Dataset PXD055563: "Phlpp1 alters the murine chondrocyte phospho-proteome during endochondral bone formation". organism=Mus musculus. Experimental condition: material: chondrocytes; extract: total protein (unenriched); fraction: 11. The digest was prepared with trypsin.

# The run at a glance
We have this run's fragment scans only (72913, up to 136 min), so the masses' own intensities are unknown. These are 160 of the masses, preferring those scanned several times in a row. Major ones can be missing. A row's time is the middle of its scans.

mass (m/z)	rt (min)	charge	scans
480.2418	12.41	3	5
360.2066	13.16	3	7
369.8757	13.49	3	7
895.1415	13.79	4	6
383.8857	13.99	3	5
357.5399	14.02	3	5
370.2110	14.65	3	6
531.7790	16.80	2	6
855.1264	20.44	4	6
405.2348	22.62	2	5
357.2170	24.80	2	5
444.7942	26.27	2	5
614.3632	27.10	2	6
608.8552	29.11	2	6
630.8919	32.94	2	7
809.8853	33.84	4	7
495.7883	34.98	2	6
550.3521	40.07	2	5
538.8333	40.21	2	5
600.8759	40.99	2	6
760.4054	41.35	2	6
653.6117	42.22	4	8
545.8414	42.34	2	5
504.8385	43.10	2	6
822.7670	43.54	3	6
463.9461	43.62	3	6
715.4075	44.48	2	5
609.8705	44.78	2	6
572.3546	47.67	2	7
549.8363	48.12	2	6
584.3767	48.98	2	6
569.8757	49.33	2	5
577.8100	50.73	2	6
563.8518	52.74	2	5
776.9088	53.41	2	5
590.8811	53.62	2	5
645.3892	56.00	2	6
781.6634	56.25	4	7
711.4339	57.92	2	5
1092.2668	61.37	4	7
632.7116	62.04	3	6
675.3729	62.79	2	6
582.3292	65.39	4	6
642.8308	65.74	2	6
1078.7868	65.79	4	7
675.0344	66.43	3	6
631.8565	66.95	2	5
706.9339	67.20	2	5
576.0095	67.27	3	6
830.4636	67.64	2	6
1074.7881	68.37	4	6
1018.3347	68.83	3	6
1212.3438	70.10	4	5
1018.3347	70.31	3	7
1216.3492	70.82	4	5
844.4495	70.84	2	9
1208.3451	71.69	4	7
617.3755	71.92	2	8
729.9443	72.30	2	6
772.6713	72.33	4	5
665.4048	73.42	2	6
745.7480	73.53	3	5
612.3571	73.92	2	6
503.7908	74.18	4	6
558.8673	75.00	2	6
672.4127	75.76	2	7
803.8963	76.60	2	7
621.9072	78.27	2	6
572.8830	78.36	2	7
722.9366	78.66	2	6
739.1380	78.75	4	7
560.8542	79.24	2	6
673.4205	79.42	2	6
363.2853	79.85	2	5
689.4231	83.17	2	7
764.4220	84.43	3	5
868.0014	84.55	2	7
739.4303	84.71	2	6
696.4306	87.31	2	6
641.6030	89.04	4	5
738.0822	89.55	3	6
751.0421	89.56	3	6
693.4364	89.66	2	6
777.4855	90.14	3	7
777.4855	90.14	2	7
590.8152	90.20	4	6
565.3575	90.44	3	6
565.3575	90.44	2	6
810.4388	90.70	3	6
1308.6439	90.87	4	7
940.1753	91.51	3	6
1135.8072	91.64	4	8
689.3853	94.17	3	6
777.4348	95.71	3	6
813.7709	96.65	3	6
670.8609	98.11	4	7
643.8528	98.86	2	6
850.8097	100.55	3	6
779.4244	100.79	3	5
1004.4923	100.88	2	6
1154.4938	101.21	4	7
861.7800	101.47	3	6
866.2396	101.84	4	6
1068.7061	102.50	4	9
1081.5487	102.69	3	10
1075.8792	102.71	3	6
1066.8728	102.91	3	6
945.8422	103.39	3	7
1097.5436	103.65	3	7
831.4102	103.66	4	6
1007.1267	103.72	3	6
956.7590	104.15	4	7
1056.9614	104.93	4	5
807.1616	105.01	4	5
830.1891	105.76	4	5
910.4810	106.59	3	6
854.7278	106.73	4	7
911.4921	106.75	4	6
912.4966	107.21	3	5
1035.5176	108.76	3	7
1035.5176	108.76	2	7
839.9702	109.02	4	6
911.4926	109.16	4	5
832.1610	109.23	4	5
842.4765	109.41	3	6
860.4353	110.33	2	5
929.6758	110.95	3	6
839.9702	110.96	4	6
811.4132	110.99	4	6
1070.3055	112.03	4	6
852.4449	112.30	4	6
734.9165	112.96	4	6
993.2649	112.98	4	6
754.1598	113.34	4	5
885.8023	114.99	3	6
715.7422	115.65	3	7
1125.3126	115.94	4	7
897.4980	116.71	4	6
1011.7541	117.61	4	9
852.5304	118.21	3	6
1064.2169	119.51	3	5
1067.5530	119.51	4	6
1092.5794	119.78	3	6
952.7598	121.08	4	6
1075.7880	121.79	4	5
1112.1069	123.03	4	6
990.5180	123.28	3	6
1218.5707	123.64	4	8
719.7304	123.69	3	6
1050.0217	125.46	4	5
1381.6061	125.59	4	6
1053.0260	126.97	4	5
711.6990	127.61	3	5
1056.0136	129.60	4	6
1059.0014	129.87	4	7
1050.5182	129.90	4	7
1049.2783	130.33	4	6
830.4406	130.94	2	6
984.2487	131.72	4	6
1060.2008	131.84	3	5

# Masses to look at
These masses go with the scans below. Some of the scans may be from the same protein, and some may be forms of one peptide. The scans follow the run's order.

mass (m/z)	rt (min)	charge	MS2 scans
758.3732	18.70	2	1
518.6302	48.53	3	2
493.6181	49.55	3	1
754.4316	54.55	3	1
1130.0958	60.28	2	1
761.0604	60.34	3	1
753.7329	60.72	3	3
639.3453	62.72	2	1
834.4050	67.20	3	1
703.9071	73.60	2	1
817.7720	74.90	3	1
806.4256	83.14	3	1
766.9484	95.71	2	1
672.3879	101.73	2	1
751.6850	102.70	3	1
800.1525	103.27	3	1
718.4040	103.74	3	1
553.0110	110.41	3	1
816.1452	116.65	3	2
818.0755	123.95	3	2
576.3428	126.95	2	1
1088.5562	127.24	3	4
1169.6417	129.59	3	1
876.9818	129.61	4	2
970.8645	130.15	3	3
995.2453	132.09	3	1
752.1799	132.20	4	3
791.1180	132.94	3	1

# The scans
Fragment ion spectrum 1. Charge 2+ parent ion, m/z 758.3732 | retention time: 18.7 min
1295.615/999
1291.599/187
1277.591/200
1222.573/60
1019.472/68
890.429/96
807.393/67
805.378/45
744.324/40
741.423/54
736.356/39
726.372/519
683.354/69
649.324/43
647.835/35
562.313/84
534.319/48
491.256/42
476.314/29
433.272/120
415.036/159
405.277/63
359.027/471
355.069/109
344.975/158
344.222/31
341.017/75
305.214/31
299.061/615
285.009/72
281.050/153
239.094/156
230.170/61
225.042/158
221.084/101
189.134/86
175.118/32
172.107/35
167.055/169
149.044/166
Peptide: [+304.2071]-QEM[+15.9949]ASASSSQR[+14.0157]
Est. probability: 40%
Peak labels: 172.107 y(1)-NH3; 189.134 y(1); 305.214 whole tag; 405.277 a(1); 433.272 b(1); 491.256 y(4); 534.319 a(2); 562.313 b(2); 649.324 y(6); 726.372 precursor-CH4SO^2+; 736.356 y(7); 807.393 y(8); 890.429 y(9)-CH4SO; 1019.472 y(10)-CH4SO

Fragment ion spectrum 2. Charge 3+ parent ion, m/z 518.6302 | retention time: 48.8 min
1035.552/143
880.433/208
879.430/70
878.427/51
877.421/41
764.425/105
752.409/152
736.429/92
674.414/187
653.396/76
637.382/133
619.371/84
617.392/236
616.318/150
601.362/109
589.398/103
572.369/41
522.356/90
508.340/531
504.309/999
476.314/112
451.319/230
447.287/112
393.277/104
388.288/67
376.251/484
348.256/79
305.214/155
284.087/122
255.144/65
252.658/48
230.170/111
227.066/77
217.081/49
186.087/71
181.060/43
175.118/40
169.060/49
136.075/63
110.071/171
Peptide: [+304.2071]-AQLGQDEGK[+304.2071]
Est. probability: 99%
Peak labels: 186.087 internal-GQ; 305.214 whole tag; 348.256 a(1); 376.251 b(1); 451.319 y(1); 476.314 a(2); 504.309 b(2); 508.340 y(2); 589.398 a(3); 617.392 b(3); 619.371 y(3)-H2O; 637.382 y(3); 674.414 b(4); 752.409 y(4)

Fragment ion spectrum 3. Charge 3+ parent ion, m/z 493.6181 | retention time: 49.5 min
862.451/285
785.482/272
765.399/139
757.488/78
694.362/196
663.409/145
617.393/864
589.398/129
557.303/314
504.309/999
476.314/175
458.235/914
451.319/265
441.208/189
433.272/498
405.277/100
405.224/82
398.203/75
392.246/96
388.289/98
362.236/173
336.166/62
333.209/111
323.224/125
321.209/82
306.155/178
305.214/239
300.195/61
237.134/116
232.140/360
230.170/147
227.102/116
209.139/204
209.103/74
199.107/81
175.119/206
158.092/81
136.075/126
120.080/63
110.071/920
Peptide: [+304.2071]-GAALPAHVPEGR
Est. probability: 99%
Peak labels: 110.071 imm(H); 158.092 y(1)-NH3; 175.119 y(1); 199.107 internal-PE-CO; 209.103 internal-AH; 209.139 internal-HV-CO; 227.102 internal-PE; 232.140 y(2); 237.134 internal-HV; 305.214 whole tag; 306.155 internal-PAH; 362.236 b(1); 405.224 internal-PAHV; 405.277 a(2); 433.272 b(2); 441.208 y(4)-NH3; 458.235 y(4); 476.314 a(3); 504.309 b(3); 557.303 y(5); 589.398 a(4); 617.393 b(4); 694.362 y(6); 757.488 a(6); 765.399 y(7); 785.482 b(6); 862.451 y(8)

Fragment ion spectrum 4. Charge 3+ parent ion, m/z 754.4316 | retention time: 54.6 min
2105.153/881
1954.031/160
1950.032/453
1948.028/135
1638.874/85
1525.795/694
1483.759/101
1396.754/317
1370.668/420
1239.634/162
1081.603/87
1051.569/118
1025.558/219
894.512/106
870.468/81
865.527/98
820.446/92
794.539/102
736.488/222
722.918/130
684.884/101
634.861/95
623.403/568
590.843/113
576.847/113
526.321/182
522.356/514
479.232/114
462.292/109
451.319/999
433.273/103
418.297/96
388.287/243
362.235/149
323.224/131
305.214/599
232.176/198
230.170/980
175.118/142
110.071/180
Peptide: [+304.2071]-GK[+304.2071]EQESEELTAK[+304.2071]
Est. probability: 99%
Peak labels: 305.214 whole tag; 362.235 b(1); 433.273 y(5)^2+; 451.319 y(1); 462.292 b(3)^2+; 522.356 y(2); 526.321 b(4)^2+; 590.843 b(5)^2+; 623.403 y(3); 736.488 y(4); 794.539 b(2); 865.527 y(5); 870.468 b(10)^2+; 1081.603 y(7); 1396.754 b(7); 1525.795 b(8); 1638.874 b(9)

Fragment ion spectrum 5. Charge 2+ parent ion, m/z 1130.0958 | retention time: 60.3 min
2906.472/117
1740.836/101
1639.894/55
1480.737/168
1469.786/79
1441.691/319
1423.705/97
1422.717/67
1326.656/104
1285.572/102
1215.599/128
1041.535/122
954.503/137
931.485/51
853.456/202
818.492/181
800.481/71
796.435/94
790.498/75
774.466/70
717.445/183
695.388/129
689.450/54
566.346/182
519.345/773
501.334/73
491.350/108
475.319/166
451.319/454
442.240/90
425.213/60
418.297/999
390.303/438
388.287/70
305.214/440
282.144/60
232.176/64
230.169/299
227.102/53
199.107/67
Peptide: [+304.2071]-LTPTTPESSSTGTEDK[+304.2071]
Est. probability: 99%
Peak labels: 199.107 internal-TP; 227.102 internal-PE; 305.214 whole tag; 390.303 a(1); 418.297 b(1); 451.319 y(1); 491.350 a(2); 501.334 b(2)-H2O; 519.345 b(2); 566.346 y(2); 689.450 a(4); 695.388 y(3); 717.445 b(4); 790.498 a(5); 796.435 y(4); 800.481 b(5)-H2O; 818.492 b(5); 853.456 y(5); 954.503 y(6); 1041.535 y(7); 1215.599 y(9); 1441.691 y(11); 1740.836 y(14)

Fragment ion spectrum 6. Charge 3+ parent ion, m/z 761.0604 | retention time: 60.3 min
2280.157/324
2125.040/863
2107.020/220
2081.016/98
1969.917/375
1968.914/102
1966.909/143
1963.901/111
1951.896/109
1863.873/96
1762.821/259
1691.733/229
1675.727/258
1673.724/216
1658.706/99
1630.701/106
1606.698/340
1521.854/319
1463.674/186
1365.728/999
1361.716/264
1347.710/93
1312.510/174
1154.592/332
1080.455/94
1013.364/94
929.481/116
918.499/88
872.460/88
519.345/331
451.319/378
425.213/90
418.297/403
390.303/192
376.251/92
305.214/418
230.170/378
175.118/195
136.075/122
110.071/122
Peptide: [+304.2071]-LTPTTPESSSTGTEDK[+304.2071], carrying a sodium ion in place of a proton (+21.982 Da) at an undetermined site
Est. probability: 40%
Peak labels: 305.214 whole tag; 390.303 a(1); 418.297 b(1); 451.319 y(1); 519.345 b(2); 1463.674 y(11); 1762.821 y(14); 1863.873 y(15)

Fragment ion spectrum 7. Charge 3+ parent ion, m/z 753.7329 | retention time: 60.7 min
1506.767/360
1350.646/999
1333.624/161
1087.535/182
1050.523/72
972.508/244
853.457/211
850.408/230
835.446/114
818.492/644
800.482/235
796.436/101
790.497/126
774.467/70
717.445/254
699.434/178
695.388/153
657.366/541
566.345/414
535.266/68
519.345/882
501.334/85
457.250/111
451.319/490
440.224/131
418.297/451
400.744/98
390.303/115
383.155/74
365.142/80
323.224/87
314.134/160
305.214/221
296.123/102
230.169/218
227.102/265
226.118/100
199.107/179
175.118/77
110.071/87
The same neutral mass as scan 5, in a different charge state and at about the same time. Shared peaks include that scan's b(2), b(4), b(5), y(1), y(2), y(3), y(4) and y(5).
Peptide: [+304.2071]-LTPTTPESSSTGTEDK[+304.2071]
Est. probability: 99%
Peak labels: 199.107 internal-TP; 227.102 internal-PE; 296.123 internal-PES-H2O; 305.214 whole tag; 314.134 internal-PES; 390.303 a(1); 418.297 b(1); 451.319 y(1); 501.334 b(2)-H2O; 519.345 b(2); 566.345 y(2); 695.388 y(3); 699.434 b(4)-H2O; 717.445 b(4); 790.497 a(5); 796.436 y(4); 800.482 b(5)-H2O; 818.492 b(5); 835.446 y(5)-H2O; 853.457 y(5)
Likely also present: [+304.2071]-DDSLDLSPQGR [z=2] - 175.118 y(1); 457.250 y(4); 535.266 b(2); 657.366 y(6); 850.408 b(5); 972.508 y(9); 1050.523 b(7); 1087.535 y(10)

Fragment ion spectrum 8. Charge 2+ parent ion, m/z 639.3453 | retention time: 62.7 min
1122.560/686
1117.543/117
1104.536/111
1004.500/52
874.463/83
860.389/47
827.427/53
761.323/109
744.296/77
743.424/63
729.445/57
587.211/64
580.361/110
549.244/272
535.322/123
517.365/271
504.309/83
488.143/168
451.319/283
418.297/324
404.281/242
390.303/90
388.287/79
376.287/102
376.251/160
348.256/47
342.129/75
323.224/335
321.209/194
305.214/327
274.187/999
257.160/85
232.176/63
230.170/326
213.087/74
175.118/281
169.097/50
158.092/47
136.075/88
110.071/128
Peptide: [+304.2071]-LVPDC[+57.0215]DVR
Est. probability: 99%
Peak labels: 158.092 y(1)-NH3; 175.118 y(1); 257.160 y(2)-NH3; 274.187 y(2); 305.214 whole tag; 390.303 a(1); 418.297 b(1); 488.143 internal-PDC[+57.0215]D; 517.365 b(2); 549.244 y(4); 587.211 internal-PDC[+57.0215]DV; 729.445 b(4); 744.296 y(6)-NH3; 761.323 y(6); 860.389 y(7); 1004.500 b(6)

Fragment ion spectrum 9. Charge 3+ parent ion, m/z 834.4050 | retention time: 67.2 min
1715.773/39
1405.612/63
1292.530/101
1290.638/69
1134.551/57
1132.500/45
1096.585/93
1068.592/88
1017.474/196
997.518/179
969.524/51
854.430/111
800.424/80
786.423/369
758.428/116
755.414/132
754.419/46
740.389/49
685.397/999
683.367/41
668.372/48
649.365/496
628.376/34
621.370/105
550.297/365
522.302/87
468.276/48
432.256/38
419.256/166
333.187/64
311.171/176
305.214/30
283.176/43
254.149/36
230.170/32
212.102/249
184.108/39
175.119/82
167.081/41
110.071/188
Peptide: [+304.2071]-NMVHPNVIC[+57.0215]DGC[+57.0215]N[+0.9840]GPVVGTR
Est. probability: 99%
Peak labels: 110.071 imm(H); 175.119 y(1); 184.108 internal-PN-CO; 212.102 internal-PN; 254.149 internal-GPV; 305.214 whole tag; 311.171 internal-PNV; 333.187 y(3); 419.256 b(1); 432.256 y(4); 522.302 a(2); 550.297 b(2); 621.370 a(3); 628.376 y(6); 649.365 b(3); 668.372 y(7)-NH3; 685.397 y(7); 758.428 a(4); 786.423 b(4); 800.424 y(8); 969.524 a(6); 997.518 b(6); 1017.474 y(10); 1068.592 a(7); 1096.585 b(7); 1132.500 y(11); 1292.530 y(12); 1405.612 y(13); 1715.773 y(16)

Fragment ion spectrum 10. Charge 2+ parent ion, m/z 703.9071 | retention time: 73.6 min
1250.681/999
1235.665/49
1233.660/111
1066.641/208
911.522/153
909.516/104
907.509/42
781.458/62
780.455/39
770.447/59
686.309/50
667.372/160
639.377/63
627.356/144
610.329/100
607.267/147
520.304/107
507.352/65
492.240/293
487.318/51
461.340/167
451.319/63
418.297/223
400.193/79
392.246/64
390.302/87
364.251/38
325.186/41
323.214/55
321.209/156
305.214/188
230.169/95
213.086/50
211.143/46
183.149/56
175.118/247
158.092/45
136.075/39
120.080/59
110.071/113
Peptide: [+304.2071]-SQFLPINQR
Est. probability: 98%
Peak labels: 120.080 imm(F); 158.092 y(1)-NH3; 175.118 y(1); 305.214 whole tag; 325.186 internal-PIN; 364.251 a(1); 392.246 b(1); 400.193 y(3)-NH3; 520.304 b(2); 610.329 y(5)-NH3; 627.356 y(5); 639.377 a(3); 667.372 b(3); 780.455 b(4)

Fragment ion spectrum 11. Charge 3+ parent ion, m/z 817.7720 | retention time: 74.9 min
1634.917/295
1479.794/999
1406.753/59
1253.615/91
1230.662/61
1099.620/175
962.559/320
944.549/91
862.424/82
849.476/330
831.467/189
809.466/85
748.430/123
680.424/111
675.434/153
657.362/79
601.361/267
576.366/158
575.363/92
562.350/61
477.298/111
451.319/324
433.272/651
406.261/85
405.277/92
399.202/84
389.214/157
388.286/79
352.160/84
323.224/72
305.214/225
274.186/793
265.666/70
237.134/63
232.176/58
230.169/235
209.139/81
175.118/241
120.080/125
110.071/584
Peptide: [+304.2071]-QPAFTIHVDEAEETQK[+304.2071]
Est. probability: 99%
Peak labels: 110.071 imm(H); 120.080 imm(F); 209.139 internal-HV-CO; 237.134 internal-HV; 305.214 whole tag; 352.160 internal-HVD; 405.277 a(1); 433.272 b(1); 451.319 y(1); 562.350 y(2)-NH3; 601.361 b(3); 657.362 b(9)^2+; 680.424 y(3); 748.430 b(4); 809.466 y(4); 831.467 b(5)-H2O; 849.476 b(5); 944.549 b(6)-H2O; 962.559 b(6); 1099.620 b(7); 1253.615 y(8)
Likely also present: [+304.2071]-TAVVVGTVTDDVR [z=2] - 175.118 y(1); 274.186 y(2); 389.214 y(3); 477.298 b(2); 576.366 b(3); 675.434 b(4); 862.424 y(8); 1230.662 y(12)

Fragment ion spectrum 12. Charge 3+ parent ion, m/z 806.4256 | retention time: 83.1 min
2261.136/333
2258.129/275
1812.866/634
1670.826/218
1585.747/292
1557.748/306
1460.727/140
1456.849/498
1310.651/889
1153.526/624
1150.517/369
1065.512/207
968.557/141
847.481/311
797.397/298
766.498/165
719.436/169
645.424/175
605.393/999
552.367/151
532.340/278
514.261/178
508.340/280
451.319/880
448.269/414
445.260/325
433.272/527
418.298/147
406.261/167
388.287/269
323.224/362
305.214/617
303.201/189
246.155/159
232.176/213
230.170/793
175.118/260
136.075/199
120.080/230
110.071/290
Peptide: [+304.2071]-TEFDREIDMGSLNPGK[+304.2071]
Est. probability: 99%
Peak labels: 120.080 imm(F); 303.201 y(3)^2+; 305.214 whole tag; 406.261 b(1); 451.319 y(1); 508.340 y(2); 514.261 internal-DREI; 605.393 y(3); 719.436 y(4); 797.397 b(4); 1065.512 b(6)-NH3; 1310.651 b(8); 1557.748 a(11); 1585.747 b(11); 1812.866 b(13)

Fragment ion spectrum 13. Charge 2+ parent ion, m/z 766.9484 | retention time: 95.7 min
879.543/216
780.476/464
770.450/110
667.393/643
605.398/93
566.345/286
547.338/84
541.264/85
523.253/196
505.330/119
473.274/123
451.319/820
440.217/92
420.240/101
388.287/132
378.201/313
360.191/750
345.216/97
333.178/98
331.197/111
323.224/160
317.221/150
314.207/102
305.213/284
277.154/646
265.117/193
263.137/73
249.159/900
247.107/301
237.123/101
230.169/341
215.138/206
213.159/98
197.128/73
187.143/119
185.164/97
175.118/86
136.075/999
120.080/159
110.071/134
Peptide: YLYTLVITDK[+304.2071]
Est. probability: 99%
Peak labels: 136.075 imm(Y); 185.164 internal-LV-CO; 187.143 internal-TL-CO; 197.128 internal-TL-H2O; 213.159 internal-LV; 215.138 internal-TL; 237.123 internal-YT-CO; 247.107 internal-YT-H2O; 249.159 a(2); 265.117 internal-YT; 277.154 b(2); 305.213 whole tag; 314.207 internal-TLV; 360.191 internal-LYT-H2O; 378.201 internal-LYT; 440.217 b(3); 451.319 y(1); 523.253 b(4)-H2O; 541.264 b(4); 547.338 y(7)^2+; 566.345 y(2); 667.393 y(3); 780.476 y(4); 879.543 y(5)

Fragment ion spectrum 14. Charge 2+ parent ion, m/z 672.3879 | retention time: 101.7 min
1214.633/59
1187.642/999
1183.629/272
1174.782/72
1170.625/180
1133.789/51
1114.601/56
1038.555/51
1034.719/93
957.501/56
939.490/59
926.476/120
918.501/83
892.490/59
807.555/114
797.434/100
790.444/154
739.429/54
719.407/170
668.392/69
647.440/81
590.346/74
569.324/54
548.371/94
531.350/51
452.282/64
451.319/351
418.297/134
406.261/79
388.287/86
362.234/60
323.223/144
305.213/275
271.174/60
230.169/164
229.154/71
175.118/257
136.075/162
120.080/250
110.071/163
Peptide: [+304.2071]-FLSSMSVLR
Est. probability: 99%
Peak labels: 120.080 imm(F); 175.118 y(1); 271.174 y(2)-NH3; 305.213 whole tag; 452.282 b(1); 739.429 b(4); 892.490 y(8); 939.490 b(6)-H2O; 957.501 b(6); 1038.555 b(7)-H2O

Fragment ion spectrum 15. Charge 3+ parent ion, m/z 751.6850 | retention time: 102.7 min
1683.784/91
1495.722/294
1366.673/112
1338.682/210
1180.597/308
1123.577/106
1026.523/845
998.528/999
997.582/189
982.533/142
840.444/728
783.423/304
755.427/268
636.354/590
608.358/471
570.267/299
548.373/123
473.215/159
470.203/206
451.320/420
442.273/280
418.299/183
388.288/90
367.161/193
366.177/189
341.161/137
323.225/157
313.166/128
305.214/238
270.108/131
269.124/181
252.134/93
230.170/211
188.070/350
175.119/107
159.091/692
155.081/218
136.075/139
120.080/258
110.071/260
Peptide: [+304.2071]-HGHFGWPGWEMGPPGNW
Est. probability: 99%
Peak labels: 110.071 imm(H); 120.080 imm(F); 155.081 internal-PG; 159.091 imm(W); 252.134 internal-GPP; 269.124 internal-PGN; 305.214 whole tag; 341.161 internal-GWP; 366.177 internal-PPGN; 442.273 b(1); 470.203 internal-PGWE; 473.215 y(4); 570.267 y(5); 608.358 a(3); 636.354 b(3); 755.427 a(4); 783.423 b(4); 840.444 b(5); 998.528 a(6); 1026.523 b(6); 1123.577 b(7); 1180.597 b(8); 1338.682 a(9); 1366.673 b(9); 1495.722 b(10); 1683.784 b(12)

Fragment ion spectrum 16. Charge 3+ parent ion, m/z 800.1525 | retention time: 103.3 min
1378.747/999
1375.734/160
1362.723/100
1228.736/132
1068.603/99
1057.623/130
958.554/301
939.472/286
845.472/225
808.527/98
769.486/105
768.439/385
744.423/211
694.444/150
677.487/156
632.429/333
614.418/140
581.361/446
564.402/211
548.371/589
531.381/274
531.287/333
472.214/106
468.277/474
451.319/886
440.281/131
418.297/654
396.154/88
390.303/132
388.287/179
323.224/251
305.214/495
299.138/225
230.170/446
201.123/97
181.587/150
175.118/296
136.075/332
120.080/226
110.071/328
Peptide: [+304.2071]-YLYTLVITDK[+304.2071]EK[+304.2071]
Est. probability: 99%
Peak labels: 136.075 imm(Y); 305.214 whole tag; 440.281 a(1); 451.319 y(1); 468.277 b(1); 581.361 b(2); 744.423 b(3); 845.472 b(4); 958.554 b(5); 1057.623 b(6); 1228.736 y(5)

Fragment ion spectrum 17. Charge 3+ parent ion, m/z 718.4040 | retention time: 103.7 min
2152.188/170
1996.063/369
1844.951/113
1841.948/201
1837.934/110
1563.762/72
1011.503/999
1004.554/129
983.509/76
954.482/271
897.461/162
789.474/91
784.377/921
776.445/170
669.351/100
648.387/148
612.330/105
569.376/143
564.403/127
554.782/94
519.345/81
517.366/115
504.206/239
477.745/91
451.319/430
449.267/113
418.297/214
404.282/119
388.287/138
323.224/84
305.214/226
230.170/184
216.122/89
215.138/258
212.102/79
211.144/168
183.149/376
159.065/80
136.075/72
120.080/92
Peptide: [+304.2071]-LSPELLTTGSFETK[+304.2071] with a sodium ion in place of a proton (+21.982 Da) (unlocalised)
Est. probability: 20%
Next best: [+304.2071]-IQVGPWTDNHHLK[+304.2071], 5%
Peak labels (top candidate): 120.080 imm(F); 305.214 whole tag; 418.297 b(1); 451.319 y(1)

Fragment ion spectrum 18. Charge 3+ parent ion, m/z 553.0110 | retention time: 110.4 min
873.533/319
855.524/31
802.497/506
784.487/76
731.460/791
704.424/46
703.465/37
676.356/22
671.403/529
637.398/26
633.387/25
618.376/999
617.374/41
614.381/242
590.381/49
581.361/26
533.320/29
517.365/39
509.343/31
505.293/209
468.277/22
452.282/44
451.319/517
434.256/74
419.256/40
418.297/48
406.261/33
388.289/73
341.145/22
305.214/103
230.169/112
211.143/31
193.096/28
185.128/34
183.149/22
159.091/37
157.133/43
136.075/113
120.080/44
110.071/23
Peptide: [+304.2071]-EALLAALGYK[+304.2071]
Est. probability: 99%
Peak labels: 136.075 imm(Y); 157.133 internal-AL-CO; 185.128 internal-AL; 305.214 whole tag; 406.261 a(1); 434.256 b(1); 451.319 y(1); 505.293 b(2); 590.381 a(3); 614.381 y(2); 618.376 b(3); 671.403 y(3); 703.465 a(4); 731.460 b(4); 784.487 y(4); 802.497 b(5); 855.524 y(5); 873.533 b(6)

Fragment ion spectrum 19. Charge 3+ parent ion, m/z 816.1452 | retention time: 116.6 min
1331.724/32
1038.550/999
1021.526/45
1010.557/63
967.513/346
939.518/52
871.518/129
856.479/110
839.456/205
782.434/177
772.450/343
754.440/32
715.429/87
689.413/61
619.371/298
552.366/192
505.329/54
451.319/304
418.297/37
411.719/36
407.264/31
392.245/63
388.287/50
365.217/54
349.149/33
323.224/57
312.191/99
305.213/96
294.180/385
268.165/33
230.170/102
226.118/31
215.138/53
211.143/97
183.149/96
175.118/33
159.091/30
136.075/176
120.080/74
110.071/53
Peptide: [+304.2071]-SINYGQAPLTLLVGYTK[+304.2071]
Est. probability: 99%
Peak labels: 136.075 imm(Y); 183.149 internal-PL-CO; 211.143 internal-PL; 215.138 internal-LT; 294.180 internal-PLT-H2O; 305.213 whole tag; 312.191 internal-PLT; 349.149 internal-YGQ; 392.245 b(1); 451.319 y(1); 505.329 b(2); 552.366 y(2); 619.371 b(3); 715.429 y(3); 754.440 y(4)-H2O; 772.450 y(4); 782.434 b(4); 839.456 b(5); 871.518 y(5); 939.518 a(6); 967.513 b(6); 1010.557 a(7); 1021.526 b(7)-NH3; 1038.550 b(7); 1331.724 b(10)-H2O

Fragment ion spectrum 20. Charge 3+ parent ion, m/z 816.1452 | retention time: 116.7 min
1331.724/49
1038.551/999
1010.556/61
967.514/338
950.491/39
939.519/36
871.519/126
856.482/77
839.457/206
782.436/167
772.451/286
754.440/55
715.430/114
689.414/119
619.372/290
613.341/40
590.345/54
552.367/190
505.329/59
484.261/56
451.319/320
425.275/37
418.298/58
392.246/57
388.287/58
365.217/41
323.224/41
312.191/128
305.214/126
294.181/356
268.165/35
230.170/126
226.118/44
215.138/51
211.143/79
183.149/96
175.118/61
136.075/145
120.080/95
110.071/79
The same precursor as scan 19 and at about the same time. The peaks in common include scan 19's b(5), b(6), b(7), y(1), y(2), y(3), y(4) and y(5).
Peptide: [+304.2071]-SINYGQAPLTLLVGYTK[+304.2071]
Est. probability: 99%
Peak labels: 136.075 imm(Y); 183.149 internal-PL-CO; 211.143 internal-PL; 215.138 internal-LT; 294.181 internal-PLT-H2O; 305.214 whole tag; 312.191 internal-PLT; 392.246 b(1); 425.275 internal-PLTL; 451.319 y(1); 505.329 b(2); 552.367 y(2); 619.372 b(3); 715.430 y(3); 754.440 y(4)-H2O; 772.451 y(4); 782.436 b(4); 839.457 b(5); 871.519 y(5); 939.519 a(6); 950.491 b(6)-NH3; 967.514 b(6); 1010.556 a(7); 1038.551 b(7); 1331.724 b(10)-H2O

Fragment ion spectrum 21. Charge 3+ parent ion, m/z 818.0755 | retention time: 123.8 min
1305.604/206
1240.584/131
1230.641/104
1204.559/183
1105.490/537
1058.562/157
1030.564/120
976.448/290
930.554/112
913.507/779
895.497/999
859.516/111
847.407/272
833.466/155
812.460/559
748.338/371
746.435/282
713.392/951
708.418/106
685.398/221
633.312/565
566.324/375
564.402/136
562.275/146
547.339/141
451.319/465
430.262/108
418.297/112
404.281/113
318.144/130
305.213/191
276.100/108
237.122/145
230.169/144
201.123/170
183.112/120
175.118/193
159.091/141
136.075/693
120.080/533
Peptide: [+304.2071]-GFGFVTYATVEEVDAAMNAR
Est. probability: 99%
Peak labels: 120.080 imm(F); 136.075 imm(Y); 175.118 y(1); 183.112 internal-VT-H2O; 201.123 internal-VT; 305.213 whole tag; 562.275 y(5); 566.324 b(3); 633.312 y(6); 685.398 a(4); 713.392 b(4); 748.338 y(7); 812.460 b(5); 847.407 y(8); 895.497 b(6)-H2O; 913.507 b(6); 976.448 y(9); 1058.562 b(7)-H2O; 1105.490 y(10); 1204.559 y(11); 1230.641 b(9)-H2O; 1305.604 y(12)

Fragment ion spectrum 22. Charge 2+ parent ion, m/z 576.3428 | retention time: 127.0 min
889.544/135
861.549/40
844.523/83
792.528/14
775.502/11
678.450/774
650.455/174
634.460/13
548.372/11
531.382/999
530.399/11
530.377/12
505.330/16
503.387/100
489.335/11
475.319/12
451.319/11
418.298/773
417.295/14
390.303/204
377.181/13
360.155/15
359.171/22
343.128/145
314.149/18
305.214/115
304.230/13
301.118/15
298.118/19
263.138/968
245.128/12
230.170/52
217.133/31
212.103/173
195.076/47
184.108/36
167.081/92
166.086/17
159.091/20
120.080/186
Peptide: [+304.2071]-LIFPNPF
Est. probability: 95%
Peak labels: 120.080 imm(F); 166.086 y(1); 184.108 internal-PN-CO; 212.103 internal-PN; 245.128 y(2)-H2O; 263.138 y(2); 305.214 whole tag; 359.171 y(3)-H2O; 360.155 y(3)-NH3; 377.181 y(3); 390.303 a(1); 418.298 b(1); 503.387 a(2); 531.382 b(2); 650.455 a(3); 678.450 b(3); 775.502 b(4); 861.549 a(5); 889.544 b(5)

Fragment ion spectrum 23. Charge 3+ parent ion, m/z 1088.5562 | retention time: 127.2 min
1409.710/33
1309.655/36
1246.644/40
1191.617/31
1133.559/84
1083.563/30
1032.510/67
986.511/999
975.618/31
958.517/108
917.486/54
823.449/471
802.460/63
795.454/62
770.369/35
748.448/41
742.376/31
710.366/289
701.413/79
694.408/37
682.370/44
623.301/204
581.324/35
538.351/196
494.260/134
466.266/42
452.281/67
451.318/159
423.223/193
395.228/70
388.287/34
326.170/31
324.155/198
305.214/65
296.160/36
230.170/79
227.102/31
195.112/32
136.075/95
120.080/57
Peptide: [+304.2071]-FEEIYPPEVAEFVYITDDTYSK[+304.2071]
Est. probability: 99%
Peak labels: 120.080 imm(F); 136.075 imm(Y); 195.112 internal-PP; 227.102 internal-PE; 305.214 whole tag; 324.155 internal-PPE; 326.170 internal-PEV; 423.223 internal-PPEV; 451.318 y(1); 452.281 b(1); 494.260 internal-PPEVA; 538.351 y(2); 581.324 b(2); 623.301 internal-PPEVAE; 682.370 a(3); 701.413 y(3); 710.366 b(3); 795.454 a(4); 802.460 y(4); 823.449 b(4); 917.486 y(5); 958.517 a(5); 986.511 b(5); 1032.510 y(6); 1083.563 b(6); 1133.559 y(7); 1246.644 y(8); 1309.655 b(8); 1409.710 y(9)

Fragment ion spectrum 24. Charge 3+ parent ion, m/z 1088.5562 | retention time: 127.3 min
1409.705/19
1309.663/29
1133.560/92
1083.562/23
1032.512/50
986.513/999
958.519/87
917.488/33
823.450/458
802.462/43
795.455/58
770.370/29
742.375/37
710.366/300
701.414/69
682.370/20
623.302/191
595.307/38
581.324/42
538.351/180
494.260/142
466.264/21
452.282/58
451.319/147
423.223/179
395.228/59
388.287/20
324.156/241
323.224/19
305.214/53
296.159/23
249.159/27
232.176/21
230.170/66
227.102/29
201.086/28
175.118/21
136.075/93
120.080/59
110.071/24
Same precursor as scan 23 and at about the same time. Recurring here: that scan's y(1), y(2), y(3), y(4), y(5), y(6), y(7) and y(9).
Peptide: [+304.2071]-FEEIYPPEVAEFVYITDDTYSK[+304.2071]
Est. probability: 99%
Peak labels: 120.080 imm(F); 136.075 imm(Y); 201.086 internal-AE; 227.102 internal-PE; 305.214 whole tag; 324.156 internal-PPE; 423.223 internal-PPEV; 451.319 y(1); 452.282 b(1); 494.260 internal-PPEVA; 538.351 y(2); 581.324 b(2); 623.302 internal-PPEVAE; 682.370 a(3); 701.414 y(3); 710.366 b(3); 795.455 a(4); 802.462 y(4); 823.450 b(4); 917.488 y(5); 958.519 a(5); 986.513 b(5); 1032.512 y(6); 1083.562 b(6); 1133.560 y(7); 1309.663 b(8); 1409.705 y(9)

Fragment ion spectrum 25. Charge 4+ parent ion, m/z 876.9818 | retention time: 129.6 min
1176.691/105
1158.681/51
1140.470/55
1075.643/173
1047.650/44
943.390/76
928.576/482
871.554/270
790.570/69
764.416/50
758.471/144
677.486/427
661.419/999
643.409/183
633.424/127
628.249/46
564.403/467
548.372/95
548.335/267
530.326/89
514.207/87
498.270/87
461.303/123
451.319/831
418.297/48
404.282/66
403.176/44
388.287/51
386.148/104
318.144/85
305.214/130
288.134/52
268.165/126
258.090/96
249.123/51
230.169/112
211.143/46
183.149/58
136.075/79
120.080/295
Peptide: [+304.2071]-GVSLPLGFTFSFPC[+57.0215]QQNSLDQSILLK[+304.2071]
Est. probability: 90%
Peak labels: 120.080 imm(F); 183.149 internal-LP-CO; 211.143 internal-LP; 249.123 internal-FT; 258.090 internal-PC[+57.0215]; 268.165 internal-PLG; 305.214 whole tag; 386.148 internal-PC[+57.0215]Q; 451.319 y(1); 461.303 b(2); 514.207 internal-PC[+57.0215]QQ; 530.326 b(3)-H2O; 548.335 b(3); 564.403 y(2); 628.249 internal-PC[+57.0215]QQN; 633.424 a(4); 643.409 b(4)-H2O; 661.419 b(4); 677.486 y(3); 758.471 b(5); 790.570 y(4); 871.554 b(6); 928.576 b(7); 1047.650 a(8); 1075.643 b(8); 1158.681 b(9)-H2O; 1176.691 b(9)

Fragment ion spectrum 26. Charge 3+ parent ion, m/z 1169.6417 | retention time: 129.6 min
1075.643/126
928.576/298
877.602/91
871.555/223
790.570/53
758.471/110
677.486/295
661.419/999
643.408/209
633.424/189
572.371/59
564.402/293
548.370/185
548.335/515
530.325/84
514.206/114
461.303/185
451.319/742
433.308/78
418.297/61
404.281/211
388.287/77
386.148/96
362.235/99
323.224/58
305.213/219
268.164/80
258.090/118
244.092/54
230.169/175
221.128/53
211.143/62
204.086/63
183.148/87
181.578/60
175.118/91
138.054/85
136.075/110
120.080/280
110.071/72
Peptide: [+304.2071]-GVSLPLGFTFSFPC[+57.0215]QQNSLDQSILLK[+304.2071] with an M+2 precursor
Est. probability: 98%
Peak labels: 120.080 imm(F); 183.148 internal-LP-CO; 211.143 internal-LP; 244.092 internal-DQ; 258.090 internal-PC[+57.0215]; 268.164 internal-PLG; 305.213 whole tag; 362.235 b(1); 386.148 internal-PC[+57.0215]Q; 433.308 a(2); 451.319 y(1); 461.303 b(2); 514.206 internal-PC[+57.0215]QQ; 530.325 b(3)-H2O; 548.335 b(3); 564.402 y(2); 633.424 a(4); 643.408 b(4)-H2O; 661.419 b(4); 677.486 y(3); 758.471 b(5); 790.570 y(4); 871.555 b(6); 877.602 y(5); 928.576 b(7); 1075.643 b(8)

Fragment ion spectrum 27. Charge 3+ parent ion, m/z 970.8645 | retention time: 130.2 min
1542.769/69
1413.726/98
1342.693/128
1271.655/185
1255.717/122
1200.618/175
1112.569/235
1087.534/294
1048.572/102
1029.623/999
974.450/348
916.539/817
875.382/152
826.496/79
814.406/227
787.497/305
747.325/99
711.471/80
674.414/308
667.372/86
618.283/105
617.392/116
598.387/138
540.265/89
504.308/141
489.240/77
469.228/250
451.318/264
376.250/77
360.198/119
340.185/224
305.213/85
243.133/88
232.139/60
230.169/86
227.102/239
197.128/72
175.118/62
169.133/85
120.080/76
Peptide: [+304.2071]-AQLGLELPELEAAALLVQEEEGAGR
Est. probability: 99%
Peak labels: 175.118 y(1); 227.102 internal-PE; 232.139 y(2); 243.133 internal-LE; 305.213 whole tag; 340.185 internal-ELP; 360.198 y(4); 376.250 b(1); 469.228 internal-ELPE; 489.240 y(5); 504.308 b(2); 540.265 internal-PELEA; 617.392 b(3); 618.283 y(6); 674.414 b(4); 747.325 y(7); 787.497 b(5); 875.382 y(8); 916.539 b(6); 974.450 y(9); 1029.623 b(7); 1087.534 y(10); 1200.618 y(11); 1255.717 b(9); 1271.655 y(12); 1342.693 y(13); 1413.726 y(14); 1542.769 y(15)

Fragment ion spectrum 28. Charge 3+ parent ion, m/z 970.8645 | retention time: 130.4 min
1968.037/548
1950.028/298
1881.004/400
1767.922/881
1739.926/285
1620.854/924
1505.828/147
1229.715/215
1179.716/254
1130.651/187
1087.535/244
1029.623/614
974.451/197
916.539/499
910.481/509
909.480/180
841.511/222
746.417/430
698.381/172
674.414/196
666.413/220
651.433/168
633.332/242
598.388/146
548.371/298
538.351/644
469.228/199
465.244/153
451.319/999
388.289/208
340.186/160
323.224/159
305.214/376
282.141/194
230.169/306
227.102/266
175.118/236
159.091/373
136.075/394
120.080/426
The same precursor as scan 27 and at about the same time. Recurring here: scan 27's b(4), b(6), b(7), y(1), y(9) and y(10).
Peptide: [+304.2071]-AQLGLELPELEAAALLVQEEEGAGR
Est. probability: 90%
Peak labels: 175.118 y(1); 305.214 whole tag; 674.414 b(4); 916.539 b(6); 974.451 y(9); 1029.623 b(7); 1087.535 y(10)

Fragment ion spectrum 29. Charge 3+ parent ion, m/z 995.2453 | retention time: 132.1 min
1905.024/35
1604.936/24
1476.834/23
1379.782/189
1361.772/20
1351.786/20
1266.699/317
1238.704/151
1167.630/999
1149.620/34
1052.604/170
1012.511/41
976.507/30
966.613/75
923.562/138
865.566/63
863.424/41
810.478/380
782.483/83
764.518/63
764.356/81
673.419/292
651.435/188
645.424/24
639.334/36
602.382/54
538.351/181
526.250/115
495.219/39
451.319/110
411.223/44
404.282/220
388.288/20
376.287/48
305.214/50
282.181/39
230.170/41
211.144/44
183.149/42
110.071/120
Peptide: [+304.2071]-VPTAHLEDVLPLAEDITTILSK[+304.2071]
Est. probability: 99%
Peak labels: 110.071 imm(H); 183.149 internal-LP-CO; 211.144 internal-LP; 282.181 internal-PLA; 305.214 whole tag; 376.287 a(1); 404.282 b(1); 411.223 internal-PLAE; 451.319 y(1); 495.219 internal-HLED; 526.250 internal-PLAED; 538.351 y(2); 602.382 b(3); 639.334 internal-PLAEDI; 645.424 a(4); 651.435 y(3); 673.419 b(4); 764.518 y(4); 782.483 a(5); 810.478 b(5); 865.566 y(5); 923.562 b(6); 966.613 y(6); 1052.604 b(7); 1149.620 b(8)-H2O; 1167.630 b(8); 1238.704 a(9); 1266.699 b(9); 1351.786 a(10); 1361.772 b(10)-H2O; 1379.782 b(10); 1476.834 b(11); 1604.936 y(12); 1905.024 b(15)

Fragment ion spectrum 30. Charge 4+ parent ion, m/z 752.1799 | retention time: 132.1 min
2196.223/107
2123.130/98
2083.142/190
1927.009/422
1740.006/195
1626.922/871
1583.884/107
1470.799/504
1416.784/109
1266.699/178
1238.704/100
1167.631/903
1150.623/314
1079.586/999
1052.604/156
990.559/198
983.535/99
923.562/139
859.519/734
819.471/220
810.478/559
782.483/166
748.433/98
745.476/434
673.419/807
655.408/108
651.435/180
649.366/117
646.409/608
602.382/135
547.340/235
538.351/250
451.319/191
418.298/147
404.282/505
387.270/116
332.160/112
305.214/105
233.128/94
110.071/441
Compared with scan 29, this peptide measures about 21.98 Da heavier. Recurring here: scan 29's b(5), b(6), b(7), b(8), b(9), y(1), y(2) and y(3). Moved by the same mass: that scan's b(15) to 1927.009, y(12) to 1626.922.
Peptide: [+304.2071]-VPTAHLEDVLPLAEDITTILSK[+304.2071] + a sodium ion in place of a proton (+21.982 Da) (site open)
Est. probability: 90%
Peak labels: 110.071 imm(H); 305.214 whole tag; 404.282 b(1); 451.319 y(1); 538.351 y(2); 602.382 b(3); 651.435 y(3); 655.408 b(4)-H2O; 673.419 b(4); 782.483 a(5); 810.478 b(5); 923.562 b(6); 1052.604 b(7); 1167.631 b(8); 1238.704 a(9); 1266.699 b(9); 1416.784 y(10); 1626.922 y(12); 1740.006 y(13); 1927.009 b(15); 2083.142 y(16); 2123.130 b(17)-H2O; 2196.223 y(17)

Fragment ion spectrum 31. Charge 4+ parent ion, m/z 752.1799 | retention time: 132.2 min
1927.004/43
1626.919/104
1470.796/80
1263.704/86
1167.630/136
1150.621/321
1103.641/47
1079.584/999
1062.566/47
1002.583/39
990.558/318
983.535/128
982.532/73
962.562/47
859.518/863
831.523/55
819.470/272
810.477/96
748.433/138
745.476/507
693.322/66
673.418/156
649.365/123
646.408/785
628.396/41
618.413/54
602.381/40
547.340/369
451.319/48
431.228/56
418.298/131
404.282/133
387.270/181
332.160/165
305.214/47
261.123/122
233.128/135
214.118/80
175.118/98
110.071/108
Peptide: [+304.2071]-VPTAHLEDVLPLAEDITTILSK[+304.2071] with a sodium ion in place of a proton (+21.982 Da) (unlocalised)
Est. probability: 40%
Peak labels: 110.071 imm(H); 305.214 whole tag; 404.282 b(1); 451.319 y(1); 602.381 b(3); 673.418 b(4); 810.477 b(5); 1167.630 b(8); 1626.919 y(12); 1927.004 b(15)

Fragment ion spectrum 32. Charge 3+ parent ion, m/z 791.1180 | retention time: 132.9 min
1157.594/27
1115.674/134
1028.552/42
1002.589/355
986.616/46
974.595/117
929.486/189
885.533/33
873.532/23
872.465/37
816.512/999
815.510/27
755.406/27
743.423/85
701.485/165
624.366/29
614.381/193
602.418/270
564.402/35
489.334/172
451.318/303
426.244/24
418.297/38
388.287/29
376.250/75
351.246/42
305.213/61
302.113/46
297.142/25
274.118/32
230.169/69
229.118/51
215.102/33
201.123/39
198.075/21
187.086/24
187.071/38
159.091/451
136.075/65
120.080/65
Peptide: [+304.2071]-AILVDWLVEVGEEYK[+304.2071]
Est. probability: 99%
Peak labels: 136.075 imm(Y); 159.091 imm(W); 187.071 internal-GE; 201.123 internal-VE-CO; 215.102 internal-VD; 229.118 internal-VE; 274.118 internal-DW-CO; 302.113 internal-DW; 305.213 whole tag; 376.250 b(1); 451.318 y(1); 489.334 b(2); 602.418 b(3); 614.381 y(2); 701.485 b(4); 743.423 y(3); 816.512 b(5); 872.465 y(4); 929.486 y(5); 974.595 a(6); 1002.589 b(6); 1028.552 y(6); 1115.674 b(7); 1157.594 y(7)

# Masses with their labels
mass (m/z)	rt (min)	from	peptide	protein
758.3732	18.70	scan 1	[+304.2071]-QEM[+15.9949]ASASSSQR[+14.0157] (only a guess)	Hnrnpa1, if the peptide is right
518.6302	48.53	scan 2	[+304.2071]-AQLGQDEGK[+304.2071]	Hars1
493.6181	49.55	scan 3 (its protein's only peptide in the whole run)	[+304.2071]-GAALPAHVPEGR	Mtrr (rests on one peptide)
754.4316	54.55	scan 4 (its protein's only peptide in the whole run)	[+304.2071]-GK[+304.2071]EQESEELTAK[+304.2071]	Spc25 (rests on one peptide)
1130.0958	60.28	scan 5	[+304.2071]-LTPTTPESSSTGTEDK[+304.2071]	Sqstm1
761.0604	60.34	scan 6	[+304.2071]-LTPTTPESSSTGTEDK[+304.2071] with a sodium ion in place of a proton (+21.982 Da); the site is not settled (only a guess)	Sqstm1, if the peptide is right
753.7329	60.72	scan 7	[+304.2071]-LTPTTPESSSTGTEDK[+304.2071]	Sqstm1
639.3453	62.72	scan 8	[+304.2071]-LVPDC[+57.0215]DVR	Hk2
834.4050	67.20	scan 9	[+304.2071]-NMVHPNVIC[+57.0215]DGC[+57.0215]N[+0.9840]GPVVGTR	Sqstm1
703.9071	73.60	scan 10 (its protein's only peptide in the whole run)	[+304.2071]-SQFLPINQR	Uncharacterized protein FLJ45252 homolog (Q6PIU9) (rests on one peptide)
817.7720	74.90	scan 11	[+304.2071]-QPAFTIHVDEAEETQK[+304.2071]	Ccna2
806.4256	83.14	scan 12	[+304.2071]-TEFDREIDMGSLNPGK[+304.2071]	Hk2
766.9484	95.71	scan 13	YLYTLVITDK[+304.2071]	Rpl38
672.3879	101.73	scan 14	[+304.2071]-FLSSMSVLR	Ccna2
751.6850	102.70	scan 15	[+304.2071]-HGHFGWPGWEMGPPGNW	Sqstm1
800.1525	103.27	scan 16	[+304.2071]-YLYTLVITDK[+304.2071]EK[+304.2071]	Rpl38
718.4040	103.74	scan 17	[+304.2071]-LSPELLTTGSFETK[+304.2071] and a sodium ion in place of a proton (+21.982 Da), position not fixed by the fragments (only a guess)	Hk2, if the peptide is right
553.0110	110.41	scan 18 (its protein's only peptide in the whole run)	[+304.2071]-EALLAALGYK[+304.2071]	Mmtag2 (rests on one peptide)
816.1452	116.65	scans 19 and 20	[+304.2071]-SINYGQAPLTLLVGYTK[+304.2071]	GC of Bos taurus, a contaminant
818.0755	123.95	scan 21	[+304.2071]-GFGFVTYATVEEVDAAMNAR	Hnrnpa1
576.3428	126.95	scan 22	[+304.2071]-LIFPNPF	Sqstm1 (or a close relative)
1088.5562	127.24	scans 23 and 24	[+304.2071]-FEEIYPPEVAEFVYITDDTYSK[+304.2071]	Ccna2
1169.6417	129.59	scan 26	[+304.2071]-GVSLPLGFTFSFPC[+57.0215]QQNSLDQSILLK[+304.2071] with an M+2 precursor	Hk2
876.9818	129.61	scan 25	[+304.2071]-GVSLPLGFTFSFPC[+57.0215]QQNSLDQSILLK[+304.2071]	Hk2
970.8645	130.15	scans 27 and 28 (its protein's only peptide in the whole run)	[+304.2071]-AQLGLELPELEAAALLVQEEEGAGR	Shq1 (rests on one peptide)
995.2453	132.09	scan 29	[+304.2071]-VPTAHLEDVLPLAEDITTILSK[+304.2071]	GC of Bos taurus, a contaminant
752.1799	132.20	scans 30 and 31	[+304.2071]-VPTAHLEDVLPLAEDITTILSK[+304.2071] and a sodium ion in place of a proton (+21.982 Da), position not fixed by the fragments	GC of Bos taurus, a contaminant
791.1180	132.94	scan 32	[+304.2071]-AILVDWLVEVGEEYK[+304.2071]	Ccna2 (or a close relative)

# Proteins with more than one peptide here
- Scans 5, 7, 9, 15 and 22: 4 peptides of Sequestosome-1 (Sqstm1, Q64337). These scans cover residues 120-139, 166-172, 190-206 and 268-283 of its 442 residues. 1 of the peptides could also come from a close relative. Scan 6 may belong here too.
- Scans 8, 12, 25 and 26: 3 peptides of Hexokinase-2 (Hk2, O08528). These scans cover residues 275-290, 434-441 and 593-618 of its 917 residues. Scan 17 may belong here too.
- Scans 11, 14, 23, 24 and 32: 4 peptides of Cyclin-A2 (Ccna2, P51943). These scans cover residues 88-103, 202-216, 232-240 and 257-278 of its 422 residues. 1 of the peptides could also come from a close relative.
- Scans 13 and 16: 2 peptides of Large ribosomal subunit protein eL38 (Rpl38, Q9JJI8). These scans cover residues 41-52 of its 70 residues.
- Scans 19, 20, 29 and 30: 2 peptides of Vitamin D-binding protein (GC, Q3MHN5, Bos taurus), a common contaminant. These scans cover residues 164-180 and 243-264 of its 474 residues. Scan 31 may belong here too.